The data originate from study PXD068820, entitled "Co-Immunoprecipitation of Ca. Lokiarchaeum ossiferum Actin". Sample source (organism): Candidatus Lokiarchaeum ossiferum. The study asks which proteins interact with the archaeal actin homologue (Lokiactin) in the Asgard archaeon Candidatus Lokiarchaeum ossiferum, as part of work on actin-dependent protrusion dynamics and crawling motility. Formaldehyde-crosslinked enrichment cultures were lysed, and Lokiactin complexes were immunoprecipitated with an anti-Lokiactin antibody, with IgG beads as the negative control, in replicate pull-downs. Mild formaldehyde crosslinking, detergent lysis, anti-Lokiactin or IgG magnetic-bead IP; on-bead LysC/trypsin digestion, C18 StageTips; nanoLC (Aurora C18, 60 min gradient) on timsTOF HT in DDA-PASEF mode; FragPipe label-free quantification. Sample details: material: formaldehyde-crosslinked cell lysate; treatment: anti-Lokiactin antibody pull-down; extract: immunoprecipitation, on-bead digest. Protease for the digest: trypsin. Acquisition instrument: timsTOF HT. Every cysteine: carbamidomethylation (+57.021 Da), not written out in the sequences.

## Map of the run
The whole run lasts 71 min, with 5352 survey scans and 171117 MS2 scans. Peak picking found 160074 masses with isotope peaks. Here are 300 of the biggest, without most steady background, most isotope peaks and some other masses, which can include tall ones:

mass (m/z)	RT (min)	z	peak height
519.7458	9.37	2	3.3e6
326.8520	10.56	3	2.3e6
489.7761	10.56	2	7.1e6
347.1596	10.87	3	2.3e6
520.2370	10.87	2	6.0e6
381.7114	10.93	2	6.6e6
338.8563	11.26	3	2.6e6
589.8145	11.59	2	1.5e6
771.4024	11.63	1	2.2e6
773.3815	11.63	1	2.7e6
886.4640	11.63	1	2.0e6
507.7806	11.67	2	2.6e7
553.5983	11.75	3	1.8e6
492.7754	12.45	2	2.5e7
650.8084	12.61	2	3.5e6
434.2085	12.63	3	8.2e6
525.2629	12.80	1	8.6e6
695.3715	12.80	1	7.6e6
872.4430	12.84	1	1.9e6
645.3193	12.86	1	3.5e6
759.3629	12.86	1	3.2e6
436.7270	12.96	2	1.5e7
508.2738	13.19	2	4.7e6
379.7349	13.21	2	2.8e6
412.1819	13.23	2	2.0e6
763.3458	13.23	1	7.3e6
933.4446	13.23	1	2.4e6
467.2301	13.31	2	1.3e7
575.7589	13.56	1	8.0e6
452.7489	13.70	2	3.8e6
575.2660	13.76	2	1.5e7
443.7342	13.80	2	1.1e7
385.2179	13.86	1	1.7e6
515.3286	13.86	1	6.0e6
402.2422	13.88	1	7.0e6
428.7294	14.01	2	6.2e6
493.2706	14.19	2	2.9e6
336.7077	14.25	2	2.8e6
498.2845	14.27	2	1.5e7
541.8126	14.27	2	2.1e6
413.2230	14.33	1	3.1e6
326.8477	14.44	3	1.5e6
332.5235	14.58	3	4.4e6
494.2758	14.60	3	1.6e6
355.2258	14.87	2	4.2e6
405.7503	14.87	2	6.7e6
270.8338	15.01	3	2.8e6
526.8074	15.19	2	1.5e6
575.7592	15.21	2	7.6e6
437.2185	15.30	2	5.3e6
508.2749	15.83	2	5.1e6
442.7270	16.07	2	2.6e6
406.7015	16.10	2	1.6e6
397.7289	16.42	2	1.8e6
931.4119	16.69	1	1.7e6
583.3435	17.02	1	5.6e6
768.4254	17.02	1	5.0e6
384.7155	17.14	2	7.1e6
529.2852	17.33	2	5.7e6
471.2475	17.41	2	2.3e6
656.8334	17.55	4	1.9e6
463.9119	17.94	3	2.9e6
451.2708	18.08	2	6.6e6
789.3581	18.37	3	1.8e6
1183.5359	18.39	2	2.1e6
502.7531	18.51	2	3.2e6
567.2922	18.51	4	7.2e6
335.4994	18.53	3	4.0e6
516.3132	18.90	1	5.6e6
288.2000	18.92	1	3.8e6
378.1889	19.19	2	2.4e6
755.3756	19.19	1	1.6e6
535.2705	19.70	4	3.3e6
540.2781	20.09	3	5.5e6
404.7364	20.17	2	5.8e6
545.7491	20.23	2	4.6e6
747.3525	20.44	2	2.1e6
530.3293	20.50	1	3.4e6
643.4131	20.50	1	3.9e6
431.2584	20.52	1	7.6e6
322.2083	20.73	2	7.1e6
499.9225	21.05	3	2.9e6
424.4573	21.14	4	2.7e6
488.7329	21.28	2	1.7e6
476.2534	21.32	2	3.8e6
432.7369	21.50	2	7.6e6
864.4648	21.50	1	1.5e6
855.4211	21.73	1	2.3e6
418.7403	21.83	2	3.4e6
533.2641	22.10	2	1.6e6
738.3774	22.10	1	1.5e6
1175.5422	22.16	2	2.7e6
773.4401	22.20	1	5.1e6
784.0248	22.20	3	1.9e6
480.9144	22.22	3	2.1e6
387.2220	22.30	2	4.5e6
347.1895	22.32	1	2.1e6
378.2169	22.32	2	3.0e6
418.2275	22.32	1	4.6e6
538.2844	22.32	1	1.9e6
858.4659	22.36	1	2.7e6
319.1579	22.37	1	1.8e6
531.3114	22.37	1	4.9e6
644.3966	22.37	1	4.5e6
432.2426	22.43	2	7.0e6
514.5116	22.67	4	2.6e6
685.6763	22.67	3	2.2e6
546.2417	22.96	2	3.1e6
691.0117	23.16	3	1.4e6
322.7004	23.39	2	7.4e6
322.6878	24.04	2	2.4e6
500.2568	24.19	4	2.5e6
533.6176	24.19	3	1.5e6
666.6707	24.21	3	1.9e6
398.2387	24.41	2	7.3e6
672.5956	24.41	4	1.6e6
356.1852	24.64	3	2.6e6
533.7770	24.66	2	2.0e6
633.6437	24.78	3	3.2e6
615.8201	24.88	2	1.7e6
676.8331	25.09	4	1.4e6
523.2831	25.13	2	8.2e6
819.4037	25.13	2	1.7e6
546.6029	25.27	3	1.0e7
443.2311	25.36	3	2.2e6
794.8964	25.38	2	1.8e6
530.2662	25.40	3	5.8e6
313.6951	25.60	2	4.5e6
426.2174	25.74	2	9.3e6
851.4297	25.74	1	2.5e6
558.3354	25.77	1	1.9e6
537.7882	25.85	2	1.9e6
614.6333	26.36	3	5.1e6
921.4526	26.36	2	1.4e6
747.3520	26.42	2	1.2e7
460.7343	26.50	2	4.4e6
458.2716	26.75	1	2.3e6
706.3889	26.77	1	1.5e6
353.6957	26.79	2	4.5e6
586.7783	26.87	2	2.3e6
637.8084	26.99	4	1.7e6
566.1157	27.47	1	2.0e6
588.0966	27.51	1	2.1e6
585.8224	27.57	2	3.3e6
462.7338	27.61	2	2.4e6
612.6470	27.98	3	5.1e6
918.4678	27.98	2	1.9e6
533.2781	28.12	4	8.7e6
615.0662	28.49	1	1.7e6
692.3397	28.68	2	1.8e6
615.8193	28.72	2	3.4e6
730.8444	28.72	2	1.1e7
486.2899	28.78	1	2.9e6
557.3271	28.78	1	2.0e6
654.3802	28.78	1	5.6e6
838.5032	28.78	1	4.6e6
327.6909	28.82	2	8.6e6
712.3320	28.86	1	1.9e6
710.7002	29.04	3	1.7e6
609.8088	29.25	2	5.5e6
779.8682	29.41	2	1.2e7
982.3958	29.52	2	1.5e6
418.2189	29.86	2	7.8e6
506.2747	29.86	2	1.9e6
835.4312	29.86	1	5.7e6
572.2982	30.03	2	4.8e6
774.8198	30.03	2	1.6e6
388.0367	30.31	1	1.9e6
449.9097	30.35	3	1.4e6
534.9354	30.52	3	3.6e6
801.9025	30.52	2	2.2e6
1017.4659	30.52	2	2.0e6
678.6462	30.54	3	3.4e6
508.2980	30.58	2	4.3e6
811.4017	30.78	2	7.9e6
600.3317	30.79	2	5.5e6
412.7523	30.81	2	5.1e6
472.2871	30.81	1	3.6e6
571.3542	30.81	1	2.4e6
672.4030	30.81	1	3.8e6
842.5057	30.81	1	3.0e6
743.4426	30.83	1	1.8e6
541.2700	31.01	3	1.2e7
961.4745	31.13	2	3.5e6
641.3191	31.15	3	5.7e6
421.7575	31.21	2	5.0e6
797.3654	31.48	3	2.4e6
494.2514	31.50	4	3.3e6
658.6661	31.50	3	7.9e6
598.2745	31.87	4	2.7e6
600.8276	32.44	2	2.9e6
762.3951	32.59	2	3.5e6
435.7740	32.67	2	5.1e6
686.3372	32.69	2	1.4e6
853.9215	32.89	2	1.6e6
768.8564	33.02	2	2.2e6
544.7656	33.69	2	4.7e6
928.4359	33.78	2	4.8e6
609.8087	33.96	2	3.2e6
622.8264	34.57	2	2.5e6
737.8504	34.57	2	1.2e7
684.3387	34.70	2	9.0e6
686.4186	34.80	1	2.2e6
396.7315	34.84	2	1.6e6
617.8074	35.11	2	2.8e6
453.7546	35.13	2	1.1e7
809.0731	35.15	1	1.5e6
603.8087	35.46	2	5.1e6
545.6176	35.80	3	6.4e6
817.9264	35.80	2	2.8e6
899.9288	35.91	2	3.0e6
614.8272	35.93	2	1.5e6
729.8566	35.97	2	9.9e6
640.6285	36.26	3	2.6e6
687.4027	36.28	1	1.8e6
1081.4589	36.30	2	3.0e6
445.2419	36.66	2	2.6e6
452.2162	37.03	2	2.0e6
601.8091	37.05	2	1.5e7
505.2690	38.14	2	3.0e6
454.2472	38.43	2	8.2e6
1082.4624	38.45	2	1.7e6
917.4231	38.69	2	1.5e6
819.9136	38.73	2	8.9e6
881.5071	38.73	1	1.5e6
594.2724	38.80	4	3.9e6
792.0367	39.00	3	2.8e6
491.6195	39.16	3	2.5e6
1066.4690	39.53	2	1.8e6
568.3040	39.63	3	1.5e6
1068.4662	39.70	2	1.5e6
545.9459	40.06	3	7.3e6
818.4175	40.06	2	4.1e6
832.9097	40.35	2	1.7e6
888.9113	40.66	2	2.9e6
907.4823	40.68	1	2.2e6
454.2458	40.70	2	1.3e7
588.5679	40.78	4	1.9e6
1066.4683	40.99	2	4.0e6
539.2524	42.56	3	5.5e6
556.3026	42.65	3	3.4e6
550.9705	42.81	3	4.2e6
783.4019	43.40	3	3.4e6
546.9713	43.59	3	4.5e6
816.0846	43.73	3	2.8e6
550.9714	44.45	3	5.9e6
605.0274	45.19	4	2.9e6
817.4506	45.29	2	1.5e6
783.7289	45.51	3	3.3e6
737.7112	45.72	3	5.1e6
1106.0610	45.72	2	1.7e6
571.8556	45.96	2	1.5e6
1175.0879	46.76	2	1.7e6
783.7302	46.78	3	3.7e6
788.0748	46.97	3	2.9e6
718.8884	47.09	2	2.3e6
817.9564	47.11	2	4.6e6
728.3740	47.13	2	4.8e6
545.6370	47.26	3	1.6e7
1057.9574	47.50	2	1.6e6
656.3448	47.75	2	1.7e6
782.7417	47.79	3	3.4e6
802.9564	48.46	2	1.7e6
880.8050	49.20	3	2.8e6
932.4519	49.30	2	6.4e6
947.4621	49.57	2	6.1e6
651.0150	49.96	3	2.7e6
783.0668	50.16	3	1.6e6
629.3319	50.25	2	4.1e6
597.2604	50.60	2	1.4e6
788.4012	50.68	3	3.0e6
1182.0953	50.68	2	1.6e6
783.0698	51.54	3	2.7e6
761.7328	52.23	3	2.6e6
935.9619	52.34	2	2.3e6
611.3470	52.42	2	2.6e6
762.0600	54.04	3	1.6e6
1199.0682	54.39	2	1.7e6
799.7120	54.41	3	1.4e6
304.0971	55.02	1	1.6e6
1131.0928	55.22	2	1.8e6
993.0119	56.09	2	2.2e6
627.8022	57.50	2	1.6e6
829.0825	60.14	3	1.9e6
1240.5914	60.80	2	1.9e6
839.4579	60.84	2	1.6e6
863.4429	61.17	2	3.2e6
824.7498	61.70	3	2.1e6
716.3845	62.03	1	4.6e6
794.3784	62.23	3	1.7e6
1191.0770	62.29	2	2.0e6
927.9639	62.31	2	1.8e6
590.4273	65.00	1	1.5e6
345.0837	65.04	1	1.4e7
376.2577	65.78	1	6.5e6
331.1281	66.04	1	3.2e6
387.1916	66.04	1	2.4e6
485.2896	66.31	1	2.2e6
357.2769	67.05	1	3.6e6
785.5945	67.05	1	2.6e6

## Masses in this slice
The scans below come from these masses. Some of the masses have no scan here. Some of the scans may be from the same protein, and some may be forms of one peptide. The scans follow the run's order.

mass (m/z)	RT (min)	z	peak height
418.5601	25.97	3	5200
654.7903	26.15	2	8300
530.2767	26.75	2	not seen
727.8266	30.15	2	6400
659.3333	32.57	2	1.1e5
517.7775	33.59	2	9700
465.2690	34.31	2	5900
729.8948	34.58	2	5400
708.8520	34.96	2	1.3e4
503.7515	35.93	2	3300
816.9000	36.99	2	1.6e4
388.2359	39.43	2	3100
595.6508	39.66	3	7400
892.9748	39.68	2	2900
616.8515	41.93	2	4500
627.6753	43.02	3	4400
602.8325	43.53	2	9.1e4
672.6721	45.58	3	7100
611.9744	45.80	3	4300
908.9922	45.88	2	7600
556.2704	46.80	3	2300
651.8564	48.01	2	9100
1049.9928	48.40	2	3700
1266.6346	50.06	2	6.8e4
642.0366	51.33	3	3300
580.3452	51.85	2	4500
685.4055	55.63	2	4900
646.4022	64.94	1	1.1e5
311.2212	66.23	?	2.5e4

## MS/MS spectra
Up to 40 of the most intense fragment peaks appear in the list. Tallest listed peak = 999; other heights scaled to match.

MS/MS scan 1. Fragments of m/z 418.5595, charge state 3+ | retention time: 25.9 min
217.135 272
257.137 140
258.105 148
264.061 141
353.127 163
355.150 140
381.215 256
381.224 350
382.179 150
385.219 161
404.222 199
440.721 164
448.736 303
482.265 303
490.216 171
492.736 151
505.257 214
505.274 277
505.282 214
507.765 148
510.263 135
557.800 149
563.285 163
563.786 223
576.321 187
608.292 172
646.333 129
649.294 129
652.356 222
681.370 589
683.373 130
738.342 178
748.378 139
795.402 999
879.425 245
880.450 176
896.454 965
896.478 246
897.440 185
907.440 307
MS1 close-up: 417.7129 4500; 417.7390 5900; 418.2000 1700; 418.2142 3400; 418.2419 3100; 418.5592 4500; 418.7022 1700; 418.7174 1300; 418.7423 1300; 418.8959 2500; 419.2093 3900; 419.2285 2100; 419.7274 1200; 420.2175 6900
Peak identities:
y(3)+	381.224
y(6)+	681.370
y(7)+	795.402
y(8)+	896.454
y(8)++	448.736
y(9)++	505.274
y(8)-NH3+	879.425
a(2)+	217.135
Best candidate: MIITNSNVPHK [almost certain]

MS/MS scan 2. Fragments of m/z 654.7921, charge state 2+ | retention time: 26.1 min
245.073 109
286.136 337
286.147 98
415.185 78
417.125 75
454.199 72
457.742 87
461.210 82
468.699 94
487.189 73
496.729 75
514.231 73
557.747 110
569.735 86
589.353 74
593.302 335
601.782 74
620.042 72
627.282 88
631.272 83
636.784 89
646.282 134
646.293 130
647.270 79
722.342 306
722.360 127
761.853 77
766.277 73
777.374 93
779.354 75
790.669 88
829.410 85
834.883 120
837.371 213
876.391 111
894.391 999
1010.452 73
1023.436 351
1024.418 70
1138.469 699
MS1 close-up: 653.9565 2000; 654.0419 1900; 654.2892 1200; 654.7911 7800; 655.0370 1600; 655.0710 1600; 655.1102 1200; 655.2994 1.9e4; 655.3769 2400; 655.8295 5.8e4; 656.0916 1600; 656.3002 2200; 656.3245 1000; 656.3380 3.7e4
Peak identities:
y(6)+	593.302
y(7)+	722.342
y(8)+	837.371
y(9)+	894.391
y(10)+	1023.436
y(11)+	1138.469
y(11)++	569.735
b(3)+	286.136
b(4)+	415.185
int(DEGD)	417.125
Best candidate: GIDEGDEFNGGAK [almost certain]

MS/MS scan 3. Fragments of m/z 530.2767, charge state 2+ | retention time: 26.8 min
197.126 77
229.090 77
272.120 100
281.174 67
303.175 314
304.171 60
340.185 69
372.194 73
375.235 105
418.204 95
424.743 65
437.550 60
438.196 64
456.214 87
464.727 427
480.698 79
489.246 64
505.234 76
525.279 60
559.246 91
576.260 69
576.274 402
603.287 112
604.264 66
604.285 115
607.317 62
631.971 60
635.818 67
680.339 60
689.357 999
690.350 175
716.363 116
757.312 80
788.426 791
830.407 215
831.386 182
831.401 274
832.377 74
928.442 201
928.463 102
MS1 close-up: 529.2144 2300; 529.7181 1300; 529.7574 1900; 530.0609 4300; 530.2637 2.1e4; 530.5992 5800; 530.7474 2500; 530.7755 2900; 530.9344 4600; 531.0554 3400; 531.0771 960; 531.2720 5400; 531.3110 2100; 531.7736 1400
Peak identities:
y(4)+	505.234
y(5)+	576.274
y(6)+	689.357
y(7)+	788.426
y(5)-NH3+	559.246
Best candidate: DGVVLATDNR [highly likely]

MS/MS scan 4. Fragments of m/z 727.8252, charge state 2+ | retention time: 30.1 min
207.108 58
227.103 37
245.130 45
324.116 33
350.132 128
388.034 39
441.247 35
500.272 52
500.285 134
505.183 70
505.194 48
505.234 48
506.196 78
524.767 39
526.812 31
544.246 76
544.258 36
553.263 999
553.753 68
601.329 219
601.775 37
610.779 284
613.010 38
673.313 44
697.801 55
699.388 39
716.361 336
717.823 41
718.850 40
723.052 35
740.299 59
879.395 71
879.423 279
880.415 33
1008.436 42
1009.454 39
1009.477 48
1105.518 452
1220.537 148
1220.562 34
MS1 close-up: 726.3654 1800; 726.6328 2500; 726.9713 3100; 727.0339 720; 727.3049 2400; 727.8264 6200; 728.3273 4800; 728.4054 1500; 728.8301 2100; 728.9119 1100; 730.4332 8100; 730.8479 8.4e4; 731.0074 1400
Peak identities:
y(4)+	500.285
y(5)+	601.329
y(6)+	716.361
y(7)+	879.423
y(9)+	1105.518
y(9)++	553.263
y(10)+	1220.537
y(10)++	610.779
b(3)+	350.132
y(9)-H2O++	544.258
y(10)-H2O++	601.775
int(PE)	227.103
int(YDPE)	505.194
Best candidate: AYDPEYDTPVER [almost certain]

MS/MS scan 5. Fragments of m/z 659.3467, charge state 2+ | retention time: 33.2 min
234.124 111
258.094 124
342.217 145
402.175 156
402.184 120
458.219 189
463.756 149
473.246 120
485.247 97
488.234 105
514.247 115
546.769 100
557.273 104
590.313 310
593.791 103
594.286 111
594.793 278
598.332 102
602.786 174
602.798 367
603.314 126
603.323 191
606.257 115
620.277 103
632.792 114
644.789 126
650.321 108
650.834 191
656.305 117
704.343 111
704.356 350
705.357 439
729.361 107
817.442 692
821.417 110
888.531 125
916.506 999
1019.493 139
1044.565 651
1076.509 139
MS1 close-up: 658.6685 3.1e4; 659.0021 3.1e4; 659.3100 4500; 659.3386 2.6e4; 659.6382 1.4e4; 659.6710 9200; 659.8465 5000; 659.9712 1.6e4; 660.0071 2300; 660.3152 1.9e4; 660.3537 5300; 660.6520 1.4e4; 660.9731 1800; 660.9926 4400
Peak identities:
y(5)+	590.313
y(6)+	704.356
y(7)+	817.442
y(8)+	916.506
y(9)+	1044.565
y(10)++	602.798
y(10)-H2O++	593.791
y(10)-NH3++	594.286
precursor-NH3++	650.834
Best candidate: ICQVLNNELSK [almost certain]

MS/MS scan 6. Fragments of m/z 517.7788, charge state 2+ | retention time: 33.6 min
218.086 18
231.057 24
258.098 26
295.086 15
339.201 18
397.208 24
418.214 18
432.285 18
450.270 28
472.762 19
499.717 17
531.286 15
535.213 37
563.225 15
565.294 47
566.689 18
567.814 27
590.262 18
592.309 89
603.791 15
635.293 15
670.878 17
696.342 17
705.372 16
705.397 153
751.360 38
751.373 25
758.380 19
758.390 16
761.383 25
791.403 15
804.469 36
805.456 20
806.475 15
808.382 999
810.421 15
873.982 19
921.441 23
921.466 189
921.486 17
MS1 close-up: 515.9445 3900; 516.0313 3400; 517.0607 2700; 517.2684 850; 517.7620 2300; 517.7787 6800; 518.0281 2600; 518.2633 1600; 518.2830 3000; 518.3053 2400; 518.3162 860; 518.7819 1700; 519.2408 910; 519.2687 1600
Peak identities:
y(4)+	450.270
y(5)+	565.294
y(7)+	751.360
y(8)+	808.382
y(9)+	921.466
Best candidate: IIGGEDGFVK [almost certain]

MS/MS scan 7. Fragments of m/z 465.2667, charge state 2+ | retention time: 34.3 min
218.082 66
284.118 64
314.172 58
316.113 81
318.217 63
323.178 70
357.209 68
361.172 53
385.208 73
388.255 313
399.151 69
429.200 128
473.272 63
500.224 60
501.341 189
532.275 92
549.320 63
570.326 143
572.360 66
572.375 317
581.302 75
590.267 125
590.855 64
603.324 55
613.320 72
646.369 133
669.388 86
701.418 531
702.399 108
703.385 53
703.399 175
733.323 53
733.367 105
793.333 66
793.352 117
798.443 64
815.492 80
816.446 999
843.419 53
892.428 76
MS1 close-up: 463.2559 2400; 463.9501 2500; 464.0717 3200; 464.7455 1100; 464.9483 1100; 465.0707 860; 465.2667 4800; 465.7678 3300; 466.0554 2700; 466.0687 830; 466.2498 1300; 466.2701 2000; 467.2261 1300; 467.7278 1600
Peak identities:
y(4)+	388.255
y(5)+	501.341
y(6)+	572.375
y(7)+	701.418
y(8)+	816.446
b(4)+	429.200
b(6)+	613.320
y(8)-H2O+	798.443
int(EAL)	314.172
int(DEA)	316.113
int(EALA)	385.208
Best candidate: LDEALALGK [almost certain]

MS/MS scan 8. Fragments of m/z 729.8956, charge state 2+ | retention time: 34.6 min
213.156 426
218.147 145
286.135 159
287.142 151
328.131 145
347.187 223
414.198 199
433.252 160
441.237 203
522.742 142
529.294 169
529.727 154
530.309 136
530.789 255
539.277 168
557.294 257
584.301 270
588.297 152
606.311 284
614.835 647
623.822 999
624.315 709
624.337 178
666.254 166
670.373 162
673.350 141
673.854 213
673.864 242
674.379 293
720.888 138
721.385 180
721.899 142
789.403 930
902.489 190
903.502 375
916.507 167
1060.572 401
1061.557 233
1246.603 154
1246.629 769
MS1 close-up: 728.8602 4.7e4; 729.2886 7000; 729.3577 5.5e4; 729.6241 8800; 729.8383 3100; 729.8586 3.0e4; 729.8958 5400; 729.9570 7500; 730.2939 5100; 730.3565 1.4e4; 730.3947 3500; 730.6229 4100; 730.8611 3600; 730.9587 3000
Peak identities:
y(5)+	674.379
y(6)+	789.403
y(7)+	902.489
y(9)+	1060.572
y(9)++	530.789
y(10)++	588.297
y(11)+	1246.629
y(11)++	623.822
y(12)++	673.350
b(2)+	213.156
b(6)+	557.294
b(7)+	670.373
b(6)-H2O+	539.277
a(6)+	529.294
precursor-H2O++	720.888
precursor-NH3++	721.385
y(12)++ M+1	673.854
Best candidate: LVADGTIDELREK [almost certain]

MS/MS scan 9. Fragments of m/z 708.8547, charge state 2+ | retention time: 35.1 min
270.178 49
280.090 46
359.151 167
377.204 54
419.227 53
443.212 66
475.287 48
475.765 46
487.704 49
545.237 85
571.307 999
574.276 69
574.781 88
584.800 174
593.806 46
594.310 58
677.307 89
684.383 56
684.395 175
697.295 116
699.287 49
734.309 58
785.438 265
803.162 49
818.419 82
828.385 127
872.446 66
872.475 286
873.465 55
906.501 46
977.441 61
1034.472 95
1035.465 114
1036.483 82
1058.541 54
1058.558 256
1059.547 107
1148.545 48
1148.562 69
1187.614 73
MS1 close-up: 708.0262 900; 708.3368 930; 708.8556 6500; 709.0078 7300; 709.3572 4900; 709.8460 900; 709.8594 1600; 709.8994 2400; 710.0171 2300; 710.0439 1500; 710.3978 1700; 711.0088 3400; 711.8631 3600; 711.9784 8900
Peak identities:
y(10)+	977.441
y(11)+	1034.472
y(12)++	574.276
b(3)+	270.178
y(12)++ M+1	574.781
Best candidate: VAVIGGGNVAMDSAR [about even]

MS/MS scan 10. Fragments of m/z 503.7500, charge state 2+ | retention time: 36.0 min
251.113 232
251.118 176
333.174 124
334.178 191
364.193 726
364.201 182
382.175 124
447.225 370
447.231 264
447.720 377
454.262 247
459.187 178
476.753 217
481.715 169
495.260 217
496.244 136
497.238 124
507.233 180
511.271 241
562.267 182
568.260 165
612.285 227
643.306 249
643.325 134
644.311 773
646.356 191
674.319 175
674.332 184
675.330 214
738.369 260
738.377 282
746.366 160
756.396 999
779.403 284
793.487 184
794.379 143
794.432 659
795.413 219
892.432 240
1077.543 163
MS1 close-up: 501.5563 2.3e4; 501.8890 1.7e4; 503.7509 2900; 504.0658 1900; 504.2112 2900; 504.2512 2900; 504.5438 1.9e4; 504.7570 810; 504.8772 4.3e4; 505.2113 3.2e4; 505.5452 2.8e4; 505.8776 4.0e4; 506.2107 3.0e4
Peak identities:
y(3)+	333.174
y(4)+	496.244
y(5)+	643.306
y(6)+	756.396
y(7)++	447.231
b(2)+	251.113
b(3)+	364.201
b(4)+	511.271
b(5)+	674.332
y(6)-H2O+	738.377
int(FYA)	382.175
int(IFYA)	495.260
Best candidate: [Acetyl]-AHIFYADK [almost certain]

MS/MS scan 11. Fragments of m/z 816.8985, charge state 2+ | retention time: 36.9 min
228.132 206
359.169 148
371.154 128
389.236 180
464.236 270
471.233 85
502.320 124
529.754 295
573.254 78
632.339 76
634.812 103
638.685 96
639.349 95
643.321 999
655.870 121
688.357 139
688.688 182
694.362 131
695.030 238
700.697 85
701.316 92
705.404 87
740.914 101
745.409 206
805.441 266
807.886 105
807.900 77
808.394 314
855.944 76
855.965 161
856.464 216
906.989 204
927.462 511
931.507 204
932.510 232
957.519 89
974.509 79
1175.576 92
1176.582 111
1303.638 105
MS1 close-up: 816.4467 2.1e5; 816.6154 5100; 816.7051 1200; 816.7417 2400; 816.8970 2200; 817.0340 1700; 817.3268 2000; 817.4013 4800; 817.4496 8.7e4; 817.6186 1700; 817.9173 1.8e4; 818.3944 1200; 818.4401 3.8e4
Peak identities:
y(3)+	389.236
y(4)+	502.320
y(6)+	745.409
y(8)+	931.507
y(10)+	1175.576
y(11)+	1303.638
b(5)+	573.254
y(11)-H2O++	643.321
y(12)-NH3++	701.316
precursor-H2O++	807.900
precursor-NH3++	808.394
y(8)+ M+1	932.510
y(10)+ M+1	1176.582
Best candidate: LTDQDESVNEIIEK [almost certain]

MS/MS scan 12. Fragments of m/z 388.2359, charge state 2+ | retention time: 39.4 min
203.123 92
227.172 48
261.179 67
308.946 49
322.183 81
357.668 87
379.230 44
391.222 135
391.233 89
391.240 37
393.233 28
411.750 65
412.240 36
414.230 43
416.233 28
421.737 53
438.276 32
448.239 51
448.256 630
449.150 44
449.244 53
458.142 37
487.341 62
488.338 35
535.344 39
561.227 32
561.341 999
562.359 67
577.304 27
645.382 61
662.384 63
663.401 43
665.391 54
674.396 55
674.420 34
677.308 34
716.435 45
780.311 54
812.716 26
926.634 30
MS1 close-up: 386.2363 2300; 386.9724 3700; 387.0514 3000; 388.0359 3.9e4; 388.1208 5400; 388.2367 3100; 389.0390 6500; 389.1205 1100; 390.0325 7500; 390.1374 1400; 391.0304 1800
Peak identities: none
Best candidate: no reliable match

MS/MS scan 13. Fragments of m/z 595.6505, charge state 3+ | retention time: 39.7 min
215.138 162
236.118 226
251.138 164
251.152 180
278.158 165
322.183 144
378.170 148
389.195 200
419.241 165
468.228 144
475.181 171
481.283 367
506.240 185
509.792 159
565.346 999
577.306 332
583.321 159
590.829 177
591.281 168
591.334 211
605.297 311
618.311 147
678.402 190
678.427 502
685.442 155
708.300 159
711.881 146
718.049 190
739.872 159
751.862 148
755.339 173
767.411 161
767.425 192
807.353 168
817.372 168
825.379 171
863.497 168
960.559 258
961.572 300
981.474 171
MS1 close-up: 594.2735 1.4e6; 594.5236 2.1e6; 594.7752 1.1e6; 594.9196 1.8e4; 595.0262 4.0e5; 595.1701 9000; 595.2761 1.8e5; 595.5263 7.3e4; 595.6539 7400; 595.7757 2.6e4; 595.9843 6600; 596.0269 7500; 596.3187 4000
Peak identities:
y(5)+	565.346
y(6)+	678.427
y(8)+	863.497
y(9)+	960.559
y(11)++	590.829
y(13)++	711.881
b(5)+	605.297
b(7)+	825.379
y(14)-NH3++	767.411
b(4)-NH3+	475.181
b(7)-H2O+	807.353
int(IPAH)	419.241
y(11)++ M+1	591.334
Best candidate: AYQEIYGPGQIPAHLK [highly likely]

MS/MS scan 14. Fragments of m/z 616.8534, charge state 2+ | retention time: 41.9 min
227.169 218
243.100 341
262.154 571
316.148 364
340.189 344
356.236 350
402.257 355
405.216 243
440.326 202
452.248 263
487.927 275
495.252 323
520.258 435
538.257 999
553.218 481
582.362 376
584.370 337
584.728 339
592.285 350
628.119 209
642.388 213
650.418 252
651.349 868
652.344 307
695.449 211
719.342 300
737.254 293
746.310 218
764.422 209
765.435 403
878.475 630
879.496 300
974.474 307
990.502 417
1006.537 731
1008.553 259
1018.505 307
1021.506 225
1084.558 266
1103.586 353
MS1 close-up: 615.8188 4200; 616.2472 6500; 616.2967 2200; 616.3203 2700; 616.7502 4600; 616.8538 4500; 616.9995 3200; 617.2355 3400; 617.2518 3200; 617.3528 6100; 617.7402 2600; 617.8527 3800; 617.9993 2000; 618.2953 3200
Peak identities:
y(4)+	538.257
y(5)+	651.349
y(6)+	764.422
y(7)+	878.475
y(8)+	1006.537
b(5)+	582.362
b(6)+	695.449
y(8)-NH3++	495.252
b(4)-NH3+	452.248
Best candidate: LLQNILYNNK [almost certain]

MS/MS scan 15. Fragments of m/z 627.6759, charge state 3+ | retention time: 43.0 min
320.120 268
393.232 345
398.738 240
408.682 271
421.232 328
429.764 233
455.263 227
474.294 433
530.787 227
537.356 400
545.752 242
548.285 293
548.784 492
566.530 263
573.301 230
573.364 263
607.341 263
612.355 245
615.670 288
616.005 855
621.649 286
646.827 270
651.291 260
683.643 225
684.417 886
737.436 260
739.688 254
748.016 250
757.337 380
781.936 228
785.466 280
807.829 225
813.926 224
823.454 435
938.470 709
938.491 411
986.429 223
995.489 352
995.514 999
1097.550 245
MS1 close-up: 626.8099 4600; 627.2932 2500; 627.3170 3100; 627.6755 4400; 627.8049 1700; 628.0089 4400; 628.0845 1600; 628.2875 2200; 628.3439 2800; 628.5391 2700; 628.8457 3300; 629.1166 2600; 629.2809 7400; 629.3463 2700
Peak identities:
y(4)+	474.294
y(5)+	573.364
y(7)+	823.454
y(8)+	938.491
y(9)+	995.514
y(10)++	548.784
b(5)+	537.356
b(6)+	684.417
b(7)+	785.466
b(7)++	393.232
b(11)++	573.301
Best candidate: IARPVFTTGDSYVIVDK [almost certain]

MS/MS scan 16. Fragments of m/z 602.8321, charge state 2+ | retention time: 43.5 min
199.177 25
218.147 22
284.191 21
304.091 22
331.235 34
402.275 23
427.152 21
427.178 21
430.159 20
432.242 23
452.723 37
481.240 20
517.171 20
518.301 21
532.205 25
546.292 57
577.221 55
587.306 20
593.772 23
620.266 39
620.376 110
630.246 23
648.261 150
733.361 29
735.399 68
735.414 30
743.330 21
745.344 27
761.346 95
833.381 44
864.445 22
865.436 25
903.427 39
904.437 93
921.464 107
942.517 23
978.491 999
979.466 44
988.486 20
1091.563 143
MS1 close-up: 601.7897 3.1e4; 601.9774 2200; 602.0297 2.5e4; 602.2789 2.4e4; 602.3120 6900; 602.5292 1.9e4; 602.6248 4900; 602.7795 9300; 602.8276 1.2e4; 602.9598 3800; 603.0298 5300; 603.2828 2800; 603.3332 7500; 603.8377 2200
Compared with scan 6, the neutral mass is about 170.11 Da heavier. Moved by the same mass: that scan's y(4)+ to 620.376 (y(6)+ here), y(5)+ to 735.399 (y(7)+ here), y(7)+ to 921.464 (y(9)+ here), y(8)+ to 978.491 (y(10)+ here), y(9)+ to 1091.563 (y(11)+ here).
Peak identities:
y(6)+	620.376
y(7)+	735.399
y(8)+	864.445
y(9)+	921.464
y(10)+	978.491
y(11)+	1091.563
y(11)++	546.292
y(9)-NH3+	904.437
y(9)-NH3++	452.723
y(10)-NH3++	481.240
a(2)+	199.177
Best candidate: IIGGEDGFVKGL [almost certain]

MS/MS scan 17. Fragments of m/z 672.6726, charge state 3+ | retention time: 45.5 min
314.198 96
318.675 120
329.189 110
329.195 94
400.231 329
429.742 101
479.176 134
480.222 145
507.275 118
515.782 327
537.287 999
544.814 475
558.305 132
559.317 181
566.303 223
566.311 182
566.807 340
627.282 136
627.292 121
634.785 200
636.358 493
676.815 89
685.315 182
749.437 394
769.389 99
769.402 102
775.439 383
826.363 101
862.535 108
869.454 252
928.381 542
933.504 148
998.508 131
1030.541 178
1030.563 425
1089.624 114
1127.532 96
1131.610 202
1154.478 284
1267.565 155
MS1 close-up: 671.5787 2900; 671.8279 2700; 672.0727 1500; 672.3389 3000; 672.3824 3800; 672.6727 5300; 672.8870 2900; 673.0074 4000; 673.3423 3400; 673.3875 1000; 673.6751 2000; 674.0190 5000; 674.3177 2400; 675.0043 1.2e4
Peak identities:
y(3)+	329.195
y(4)+	400.231
y(5)+	537.287
y(6)+	636.358
y(7)+	749.437
y(8)+	862.535
y(10)++	544.814
b(4)+	480.222
b(5)+	627.292
b(8)+	928.381
b(10)+	1154.478
b(11)+	1267.565
Best candidate: HNDIFGEDPELIVHAPGR [almost certain]

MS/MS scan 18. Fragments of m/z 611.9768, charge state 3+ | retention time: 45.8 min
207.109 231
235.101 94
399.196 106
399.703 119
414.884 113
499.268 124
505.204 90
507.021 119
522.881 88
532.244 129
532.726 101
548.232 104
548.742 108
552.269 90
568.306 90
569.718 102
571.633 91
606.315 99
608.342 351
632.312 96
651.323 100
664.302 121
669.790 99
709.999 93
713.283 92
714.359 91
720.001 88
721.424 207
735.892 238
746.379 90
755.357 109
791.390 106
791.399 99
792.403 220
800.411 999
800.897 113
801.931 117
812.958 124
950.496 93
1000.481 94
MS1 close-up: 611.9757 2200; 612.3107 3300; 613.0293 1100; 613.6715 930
Peak identities:
y(5)+	608.342
y(6)+	721.424
y(8)+	950.496
y(13)++	735.892
y(14)++	800.411
y(14)-H2O++	791.399
b(10)-NH3++	548.742
Best candidate: SFENVHAVNDLSFNIK [highly likely]

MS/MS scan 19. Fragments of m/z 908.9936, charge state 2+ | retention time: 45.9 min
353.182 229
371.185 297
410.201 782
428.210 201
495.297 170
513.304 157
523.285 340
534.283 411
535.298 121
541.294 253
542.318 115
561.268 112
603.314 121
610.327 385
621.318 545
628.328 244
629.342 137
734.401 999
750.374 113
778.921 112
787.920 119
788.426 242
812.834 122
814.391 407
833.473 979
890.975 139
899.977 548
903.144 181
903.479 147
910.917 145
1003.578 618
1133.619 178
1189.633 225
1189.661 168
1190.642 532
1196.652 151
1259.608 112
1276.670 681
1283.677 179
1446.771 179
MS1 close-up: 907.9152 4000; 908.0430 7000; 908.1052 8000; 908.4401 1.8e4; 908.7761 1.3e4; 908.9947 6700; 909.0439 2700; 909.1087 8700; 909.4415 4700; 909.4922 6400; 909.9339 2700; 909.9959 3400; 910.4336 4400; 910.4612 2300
Peak identities:
y(6)+	534.283
y(7)+	621.318
y(8)+	734.401
y(9)+	833.473
y(11)+	1003.578
y(13)+	1189.633
y(14)+	1276.670
y(16)+	1446.771
y(17)++	787.920
b(4)+	428.210
b(5)+	541.294
b(6)+	628.328
b(8)+	814.391
b(12)+	1196.652
b(13)+	1283.677
y(7)-H2O+	603.314
y(17)-H2O++	778.921
b(3)-H2O+	353.182
b(4)-H2O+	410.201
b(5)-H2O+	523.285
a(5)+	513.304
precursor-H2O++	899.977
Best candidate: ELQGLSGEGIVLSGSGVSK [almost certain]

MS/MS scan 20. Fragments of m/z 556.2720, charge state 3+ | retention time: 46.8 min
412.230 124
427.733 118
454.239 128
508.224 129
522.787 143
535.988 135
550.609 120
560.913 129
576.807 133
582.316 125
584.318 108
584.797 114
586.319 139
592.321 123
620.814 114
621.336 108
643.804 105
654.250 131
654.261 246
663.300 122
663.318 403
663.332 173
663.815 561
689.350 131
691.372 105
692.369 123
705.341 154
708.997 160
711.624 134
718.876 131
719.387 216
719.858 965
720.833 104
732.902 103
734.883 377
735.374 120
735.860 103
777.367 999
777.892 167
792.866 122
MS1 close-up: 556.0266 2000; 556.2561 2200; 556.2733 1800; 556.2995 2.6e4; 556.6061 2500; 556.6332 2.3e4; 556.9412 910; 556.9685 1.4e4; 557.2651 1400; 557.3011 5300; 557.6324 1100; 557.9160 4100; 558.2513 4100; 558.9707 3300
Peak identities:
y(5)+	654.261
y(11)++	663.318
y(12)++	719.858
y(13)++	777.367
precursor-NH3+++	550.609
y(11)++ M+1	663.815
Best candidate: IDLSIRDSLSEMCK [highly likely]

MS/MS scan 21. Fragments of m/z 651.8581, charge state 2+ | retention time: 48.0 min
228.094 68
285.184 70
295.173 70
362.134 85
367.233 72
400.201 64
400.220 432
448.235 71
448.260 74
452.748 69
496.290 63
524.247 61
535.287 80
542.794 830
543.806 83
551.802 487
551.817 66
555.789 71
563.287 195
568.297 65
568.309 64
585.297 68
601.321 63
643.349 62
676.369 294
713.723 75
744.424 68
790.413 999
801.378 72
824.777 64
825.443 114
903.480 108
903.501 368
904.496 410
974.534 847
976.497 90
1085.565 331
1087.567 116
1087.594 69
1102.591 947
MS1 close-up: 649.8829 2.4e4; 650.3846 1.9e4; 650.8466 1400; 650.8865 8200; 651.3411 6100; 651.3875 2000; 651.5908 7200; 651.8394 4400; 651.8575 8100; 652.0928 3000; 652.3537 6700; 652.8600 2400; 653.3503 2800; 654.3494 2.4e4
Peak identities:
y(4)+	448.260
y(5)+	563.287
y(6)+	676.369
y(7)+	790.413
y(8)+	903.501
y(9)+	974.534
y(10)+	1102.591
y(10)++	551.802
b(4)+	400.220
y(10)-NH3+	1085.565
y(10)-H2O++	542.794
precursor-NH3++	643.349
y(8)+ M+1	904.496
Best candidate: TVQAINLDGIMK [almost certain]

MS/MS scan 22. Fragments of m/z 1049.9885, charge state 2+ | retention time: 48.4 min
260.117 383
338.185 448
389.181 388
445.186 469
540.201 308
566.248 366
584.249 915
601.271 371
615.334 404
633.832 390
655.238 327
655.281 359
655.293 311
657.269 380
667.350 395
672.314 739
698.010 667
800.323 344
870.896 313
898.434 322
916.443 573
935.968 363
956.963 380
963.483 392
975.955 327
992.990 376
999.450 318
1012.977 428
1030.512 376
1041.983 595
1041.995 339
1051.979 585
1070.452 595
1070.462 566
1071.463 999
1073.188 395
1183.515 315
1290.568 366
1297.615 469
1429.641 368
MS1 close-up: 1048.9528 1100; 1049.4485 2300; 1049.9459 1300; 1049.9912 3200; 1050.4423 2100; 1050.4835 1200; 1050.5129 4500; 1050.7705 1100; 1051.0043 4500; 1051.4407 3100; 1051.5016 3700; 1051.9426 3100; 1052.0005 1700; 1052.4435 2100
Peak identities:
y(2)+	338.185
y(5)+	667.350
y(8)+	1070.462
y(14)++	870.896
b(6)+	601.271
b(7)+	672.314
b(9)+	916.443
y(17)-NH3++	975.955
b(6)-NH3+	584.249
b(7)-NH3+	655.281
b(9)-H2O+	898.434
int(NQAM)	445.186
Best candidate: MGAVNQAMLIDCQSLEYR [highly likely]

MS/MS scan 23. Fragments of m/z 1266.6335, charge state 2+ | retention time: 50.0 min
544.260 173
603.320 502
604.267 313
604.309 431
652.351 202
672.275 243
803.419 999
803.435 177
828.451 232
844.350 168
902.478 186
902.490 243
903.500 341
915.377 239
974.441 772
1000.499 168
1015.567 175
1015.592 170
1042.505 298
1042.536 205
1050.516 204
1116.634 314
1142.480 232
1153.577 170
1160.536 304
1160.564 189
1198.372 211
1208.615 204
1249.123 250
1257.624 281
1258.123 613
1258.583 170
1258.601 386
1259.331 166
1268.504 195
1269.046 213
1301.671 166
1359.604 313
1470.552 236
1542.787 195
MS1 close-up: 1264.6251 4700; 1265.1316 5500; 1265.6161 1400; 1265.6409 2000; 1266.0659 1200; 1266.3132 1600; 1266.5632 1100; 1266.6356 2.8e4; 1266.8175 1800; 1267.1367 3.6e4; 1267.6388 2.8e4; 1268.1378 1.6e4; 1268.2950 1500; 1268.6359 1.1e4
Peak identities: none
Best candidate: unidentified

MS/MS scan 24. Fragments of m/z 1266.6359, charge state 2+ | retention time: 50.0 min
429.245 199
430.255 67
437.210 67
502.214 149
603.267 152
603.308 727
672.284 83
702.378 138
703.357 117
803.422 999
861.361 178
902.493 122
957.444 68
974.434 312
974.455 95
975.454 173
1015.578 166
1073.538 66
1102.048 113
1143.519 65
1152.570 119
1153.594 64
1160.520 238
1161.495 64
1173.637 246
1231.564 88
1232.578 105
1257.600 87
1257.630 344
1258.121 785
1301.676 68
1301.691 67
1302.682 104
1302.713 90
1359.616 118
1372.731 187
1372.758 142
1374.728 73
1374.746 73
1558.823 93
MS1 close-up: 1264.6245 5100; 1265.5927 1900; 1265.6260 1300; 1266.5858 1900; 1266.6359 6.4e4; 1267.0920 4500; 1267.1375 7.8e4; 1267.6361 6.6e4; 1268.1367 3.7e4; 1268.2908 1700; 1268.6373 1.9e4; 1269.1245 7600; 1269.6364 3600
Peak identities:
y(8)+	902.493
y(12)+	1372.731
y(13)+	1558.823
b(8)+	974.434
b(9)+	1160.520
b(16)-NH3++	957.444
precursor-H2O++	1257.630
precursor-NH3++	1258.121
Best candidate: IQKDM[Oxidation]NNNWDKINNSVLNLN[Deamidated]K [less likely]; or IQKDM[Oxidation]NNNWDKINNSVLN[Deamidated]LNK [less likely]; or IQKDM[Oxidation]NNNWDKINN[Deamidated]SVLNLNK [less likely]
The fragments leave the site open.

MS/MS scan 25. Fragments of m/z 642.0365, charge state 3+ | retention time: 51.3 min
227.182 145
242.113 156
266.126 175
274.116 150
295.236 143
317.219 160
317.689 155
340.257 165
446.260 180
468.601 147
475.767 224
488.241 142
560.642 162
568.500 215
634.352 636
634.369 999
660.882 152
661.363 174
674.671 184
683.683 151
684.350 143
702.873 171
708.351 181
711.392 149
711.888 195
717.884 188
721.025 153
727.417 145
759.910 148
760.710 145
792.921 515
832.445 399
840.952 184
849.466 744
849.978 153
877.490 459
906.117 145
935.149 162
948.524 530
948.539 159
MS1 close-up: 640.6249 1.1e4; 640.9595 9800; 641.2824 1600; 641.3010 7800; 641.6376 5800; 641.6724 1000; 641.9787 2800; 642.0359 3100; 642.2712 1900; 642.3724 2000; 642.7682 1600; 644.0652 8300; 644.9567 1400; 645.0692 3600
Peak identities:
y(5)+	634.369
y(5)++	317.689
y(8)+	877.490
y(9)+	948.524
y(14)++	711.392
y(15)++	792.921
y(16)++	849.466
b(3)+	340.257
y(14)-NH3++	702.873
y(16)-NH3++	840.952
y(14)++ M+1	711.888
Best candidate: LLIYTASTLASGVPSRFK [about even]

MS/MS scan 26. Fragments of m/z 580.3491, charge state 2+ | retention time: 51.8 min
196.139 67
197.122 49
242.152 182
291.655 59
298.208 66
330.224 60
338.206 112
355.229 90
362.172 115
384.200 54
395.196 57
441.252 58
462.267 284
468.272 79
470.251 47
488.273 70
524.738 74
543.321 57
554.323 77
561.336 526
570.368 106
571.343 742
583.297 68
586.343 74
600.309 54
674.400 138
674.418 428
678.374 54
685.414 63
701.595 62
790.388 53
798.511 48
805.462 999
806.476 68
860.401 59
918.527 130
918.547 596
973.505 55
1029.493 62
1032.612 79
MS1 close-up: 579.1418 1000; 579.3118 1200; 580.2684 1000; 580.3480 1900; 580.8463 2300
Peak identities:
y(4)+	462.267
y(5)+	561.336
y(6)+	674.418
y(7)+	805.462
y(8)+	918.547
b(2)+	242.152
y(5)-H2O+	543.321
b(3)-NH3+	338.206
precursor-H2O++	571.343
Best candidate: QLIMLVSSIR [almost certain]

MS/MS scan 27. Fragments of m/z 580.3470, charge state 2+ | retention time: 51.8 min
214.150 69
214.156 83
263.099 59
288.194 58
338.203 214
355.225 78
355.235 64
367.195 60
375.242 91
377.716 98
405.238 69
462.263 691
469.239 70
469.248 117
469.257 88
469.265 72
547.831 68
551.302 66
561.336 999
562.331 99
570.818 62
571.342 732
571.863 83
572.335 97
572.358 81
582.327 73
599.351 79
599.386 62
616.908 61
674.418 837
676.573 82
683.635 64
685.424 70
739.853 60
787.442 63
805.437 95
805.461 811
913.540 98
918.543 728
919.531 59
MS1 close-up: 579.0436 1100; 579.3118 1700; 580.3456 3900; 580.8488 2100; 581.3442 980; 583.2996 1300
The same precursor as scan 26 and at about the same time. The peaks in common include that scan's y(4)+, y(5)+, y(6)+, y(7)+ and y(8)+.
Peak identities:
y(4)+	462.263
y(5)+	561.336
y(6)+	674.418
y(7)+	805.461
y(8)+	918.543
b(3)+	355.235
b(5)+	599.351
y(7)-H2O+	787.442
b(3)-NH3+	338.203
b(4)-NH3+	469.248
b(5)-NH3+	582.327
a(2)+	214.156
precursor-H2O++	571.342
Best candidate: QLIMLVSSIR [almost certain]

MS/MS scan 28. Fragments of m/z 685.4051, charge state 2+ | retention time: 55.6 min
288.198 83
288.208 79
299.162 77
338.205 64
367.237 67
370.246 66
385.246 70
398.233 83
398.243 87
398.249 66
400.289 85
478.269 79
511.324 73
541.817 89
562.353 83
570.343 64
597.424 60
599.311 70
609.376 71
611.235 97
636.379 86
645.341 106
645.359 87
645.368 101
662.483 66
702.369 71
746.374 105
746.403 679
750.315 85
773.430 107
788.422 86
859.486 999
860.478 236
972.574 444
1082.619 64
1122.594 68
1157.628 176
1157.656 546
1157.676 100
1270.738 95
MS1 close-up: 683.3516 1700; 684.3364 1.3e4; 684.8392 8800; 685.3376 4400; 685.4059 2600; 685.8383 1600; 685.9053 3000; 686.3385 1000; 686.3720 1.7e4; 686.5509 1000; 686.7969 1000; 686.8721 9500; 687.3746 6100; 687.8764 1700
Peak identities:
y(2)+	288.208
y(5)+	645.359
y(6)+	746.403
y(7)+	859.486
y(8)+	972.574
y(10)+	1157.656
y(11)+	1270.738
b(4)+	398.243
b(5)+	511.324
b(10)+	1082.619
y(8)-NH3++	478.269
y(9)-H2O++	541.817
a(4)+	370.246
Best candidate: VIGQILTLEDLR [almost certain]

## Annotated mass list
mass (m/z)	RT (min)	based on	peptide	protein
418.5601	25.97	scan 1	MIITNSNVPHK	galK
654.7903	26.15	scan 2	GIDEGDEFNGGAK	Gelsolin-like domain-containing protein (A0ABY6HV93)
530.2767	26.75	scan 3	DGVVLATDNR	psmB
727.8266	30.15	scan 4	AYDPEYDTPVER	Sulfide dehydrogenase subunit alpha (A0ABY6HUQ2)
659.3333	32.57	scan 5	ICQVLNNELSK	Acyltransferase (A0ABY6HMD7)
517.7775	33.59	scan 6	IIGGEDGFVK	Sulfide dehydrogenase subunit alpha (A0ABY6HUQ2)
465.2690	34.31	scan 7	LDEALALGK	Acyltransferase (A0ABY6HMD7)
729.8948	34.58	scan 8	LVADGTIDELREK	Trehalose/maltose import ATP-binding protein MalK (A0ABY6HQ13)
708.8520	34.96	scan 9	VAVIGGGNVAMDSAR (uncertain)	Sulfide dehydrogenase subunit alpha (A0ABY6HUQ2), if the peptide is right
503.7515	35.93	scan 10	[Acetyl]-AHIFYADK	Acyltransferase (A0ABY6HMD7)
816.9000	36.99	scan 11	LTDQDESVNEIIEK	Trehalose/maltose import ATP-binding protein MalK (A0ABY6HQ13)
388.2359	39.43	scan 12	not assigned	-
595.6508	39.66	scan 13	AYQEIYGPGQIPAHLK	Uncharacterized protein (A0ABY6HV25)
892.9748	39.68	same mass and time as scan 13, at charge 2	AYQEIYGPGQIPAHLK	Uncharacterized protein (A0ABY6HV25)
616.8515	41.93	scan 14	LLQNILYNNK	psmB
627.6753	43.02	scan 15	IARPVFTTGDSYVIVDK	Gelsolin-like domain-containing protein (A0ABY6HV93)
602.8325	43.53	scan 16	IIGGEDGFVKGL	Sulfide dehydrogenase subunit alpha (A0ABY6HUQ2)
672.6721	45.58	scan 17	HNDIFGEDPELIVHAPGR	galK
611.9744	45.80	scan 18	SFENVHAVNDLSFNIK	Trehalose/maltose import ATP-binding protein MalK (A0ABY6HQ13)
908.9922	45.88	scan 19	ELQGLSGEGIVLSGSGVSK	Uncharacterized protein (A0ABY6HV25)
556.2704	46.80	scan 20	IDLSIRDSLSEMCK	Acyltransferase (A0ABY6HMD7)
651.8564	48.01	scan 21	TVQAINLDGIMK	Uncharacterized protein (A0ABY6HV25)
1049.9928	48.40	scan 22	MGAVNQAMLIDCQSLEYR	galK
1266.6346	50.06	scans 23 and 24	IQKDM[Oxidation]NNNWDKINNSVLNLN[Deamidated]K (only a guess)	Uncharacterized protein (A0ABY6HV25), if the peptide is right
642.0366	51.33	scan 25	LLIYTASTLASGVPSRFK (only a guess)	-
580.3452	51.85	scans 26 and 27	QLIMLVSSIR	Uncharacterized protein (A0ABY6HV25)
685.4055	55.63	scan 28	VIGQILTLEDLR	Sulfide dehydrogenase subunit alpha (A0ABY6HUQ2)
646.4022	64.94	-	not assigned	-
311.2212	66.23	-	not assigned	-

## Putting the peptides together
- Scans 1, 17 and 22: 3 peptides of Galactokinase (galK, A0ABY6HQW0). These scans cover residues 11-28, 178-195 and 206-216 of its 386 residues.
- Scans 2 and 15: 2 peptides of Gelsolin-like domain-containing protein (NEF87_002567, A0ABY6HV93). These scans cover residues 16-32 and 59-71 of its 269 residues.
- Scans 3 and 14: 2 peptides of Proteasome subunit beta (psmB, A0ABY6HV70). These scans cover residues 49-58 and 121-130 of its 257 residues.
- Scans 4, 6, 16 and 28: 4 peptides of Sulfide dehydrogenase subunit alpha (NEF87_003529, A0ABY6HUQ2). These scans cover residues 220-231, 275-286 and 351-362 of its 472 residues. Scan 9 may belong here too.
- Scans 5, 7, 10 and 20: 4 peptides of Acyltransferase (NEF87_000964, A0ABY6HMD7). These scans cover residues 2-9, 145-153 and 413-437 of its 557 residues.
- Scans 8, 11 and 18: 3 peptides of Trehalose/maltose import ATP-binding protein MalK (NEF87_000752, A0ABY6HQ13). These scans cover residues 16-31, 216-228 and 245-258 of its 268 residues.
- Scans 13, 19, 21, 26 and 27: 4 peptides of Uncharacterized protein (NEF87_003653, A0ABY6HV25). These scans cover residues 12-21, 100-130 and 179-194 of its 213 residues. Scan 24 may belong here too.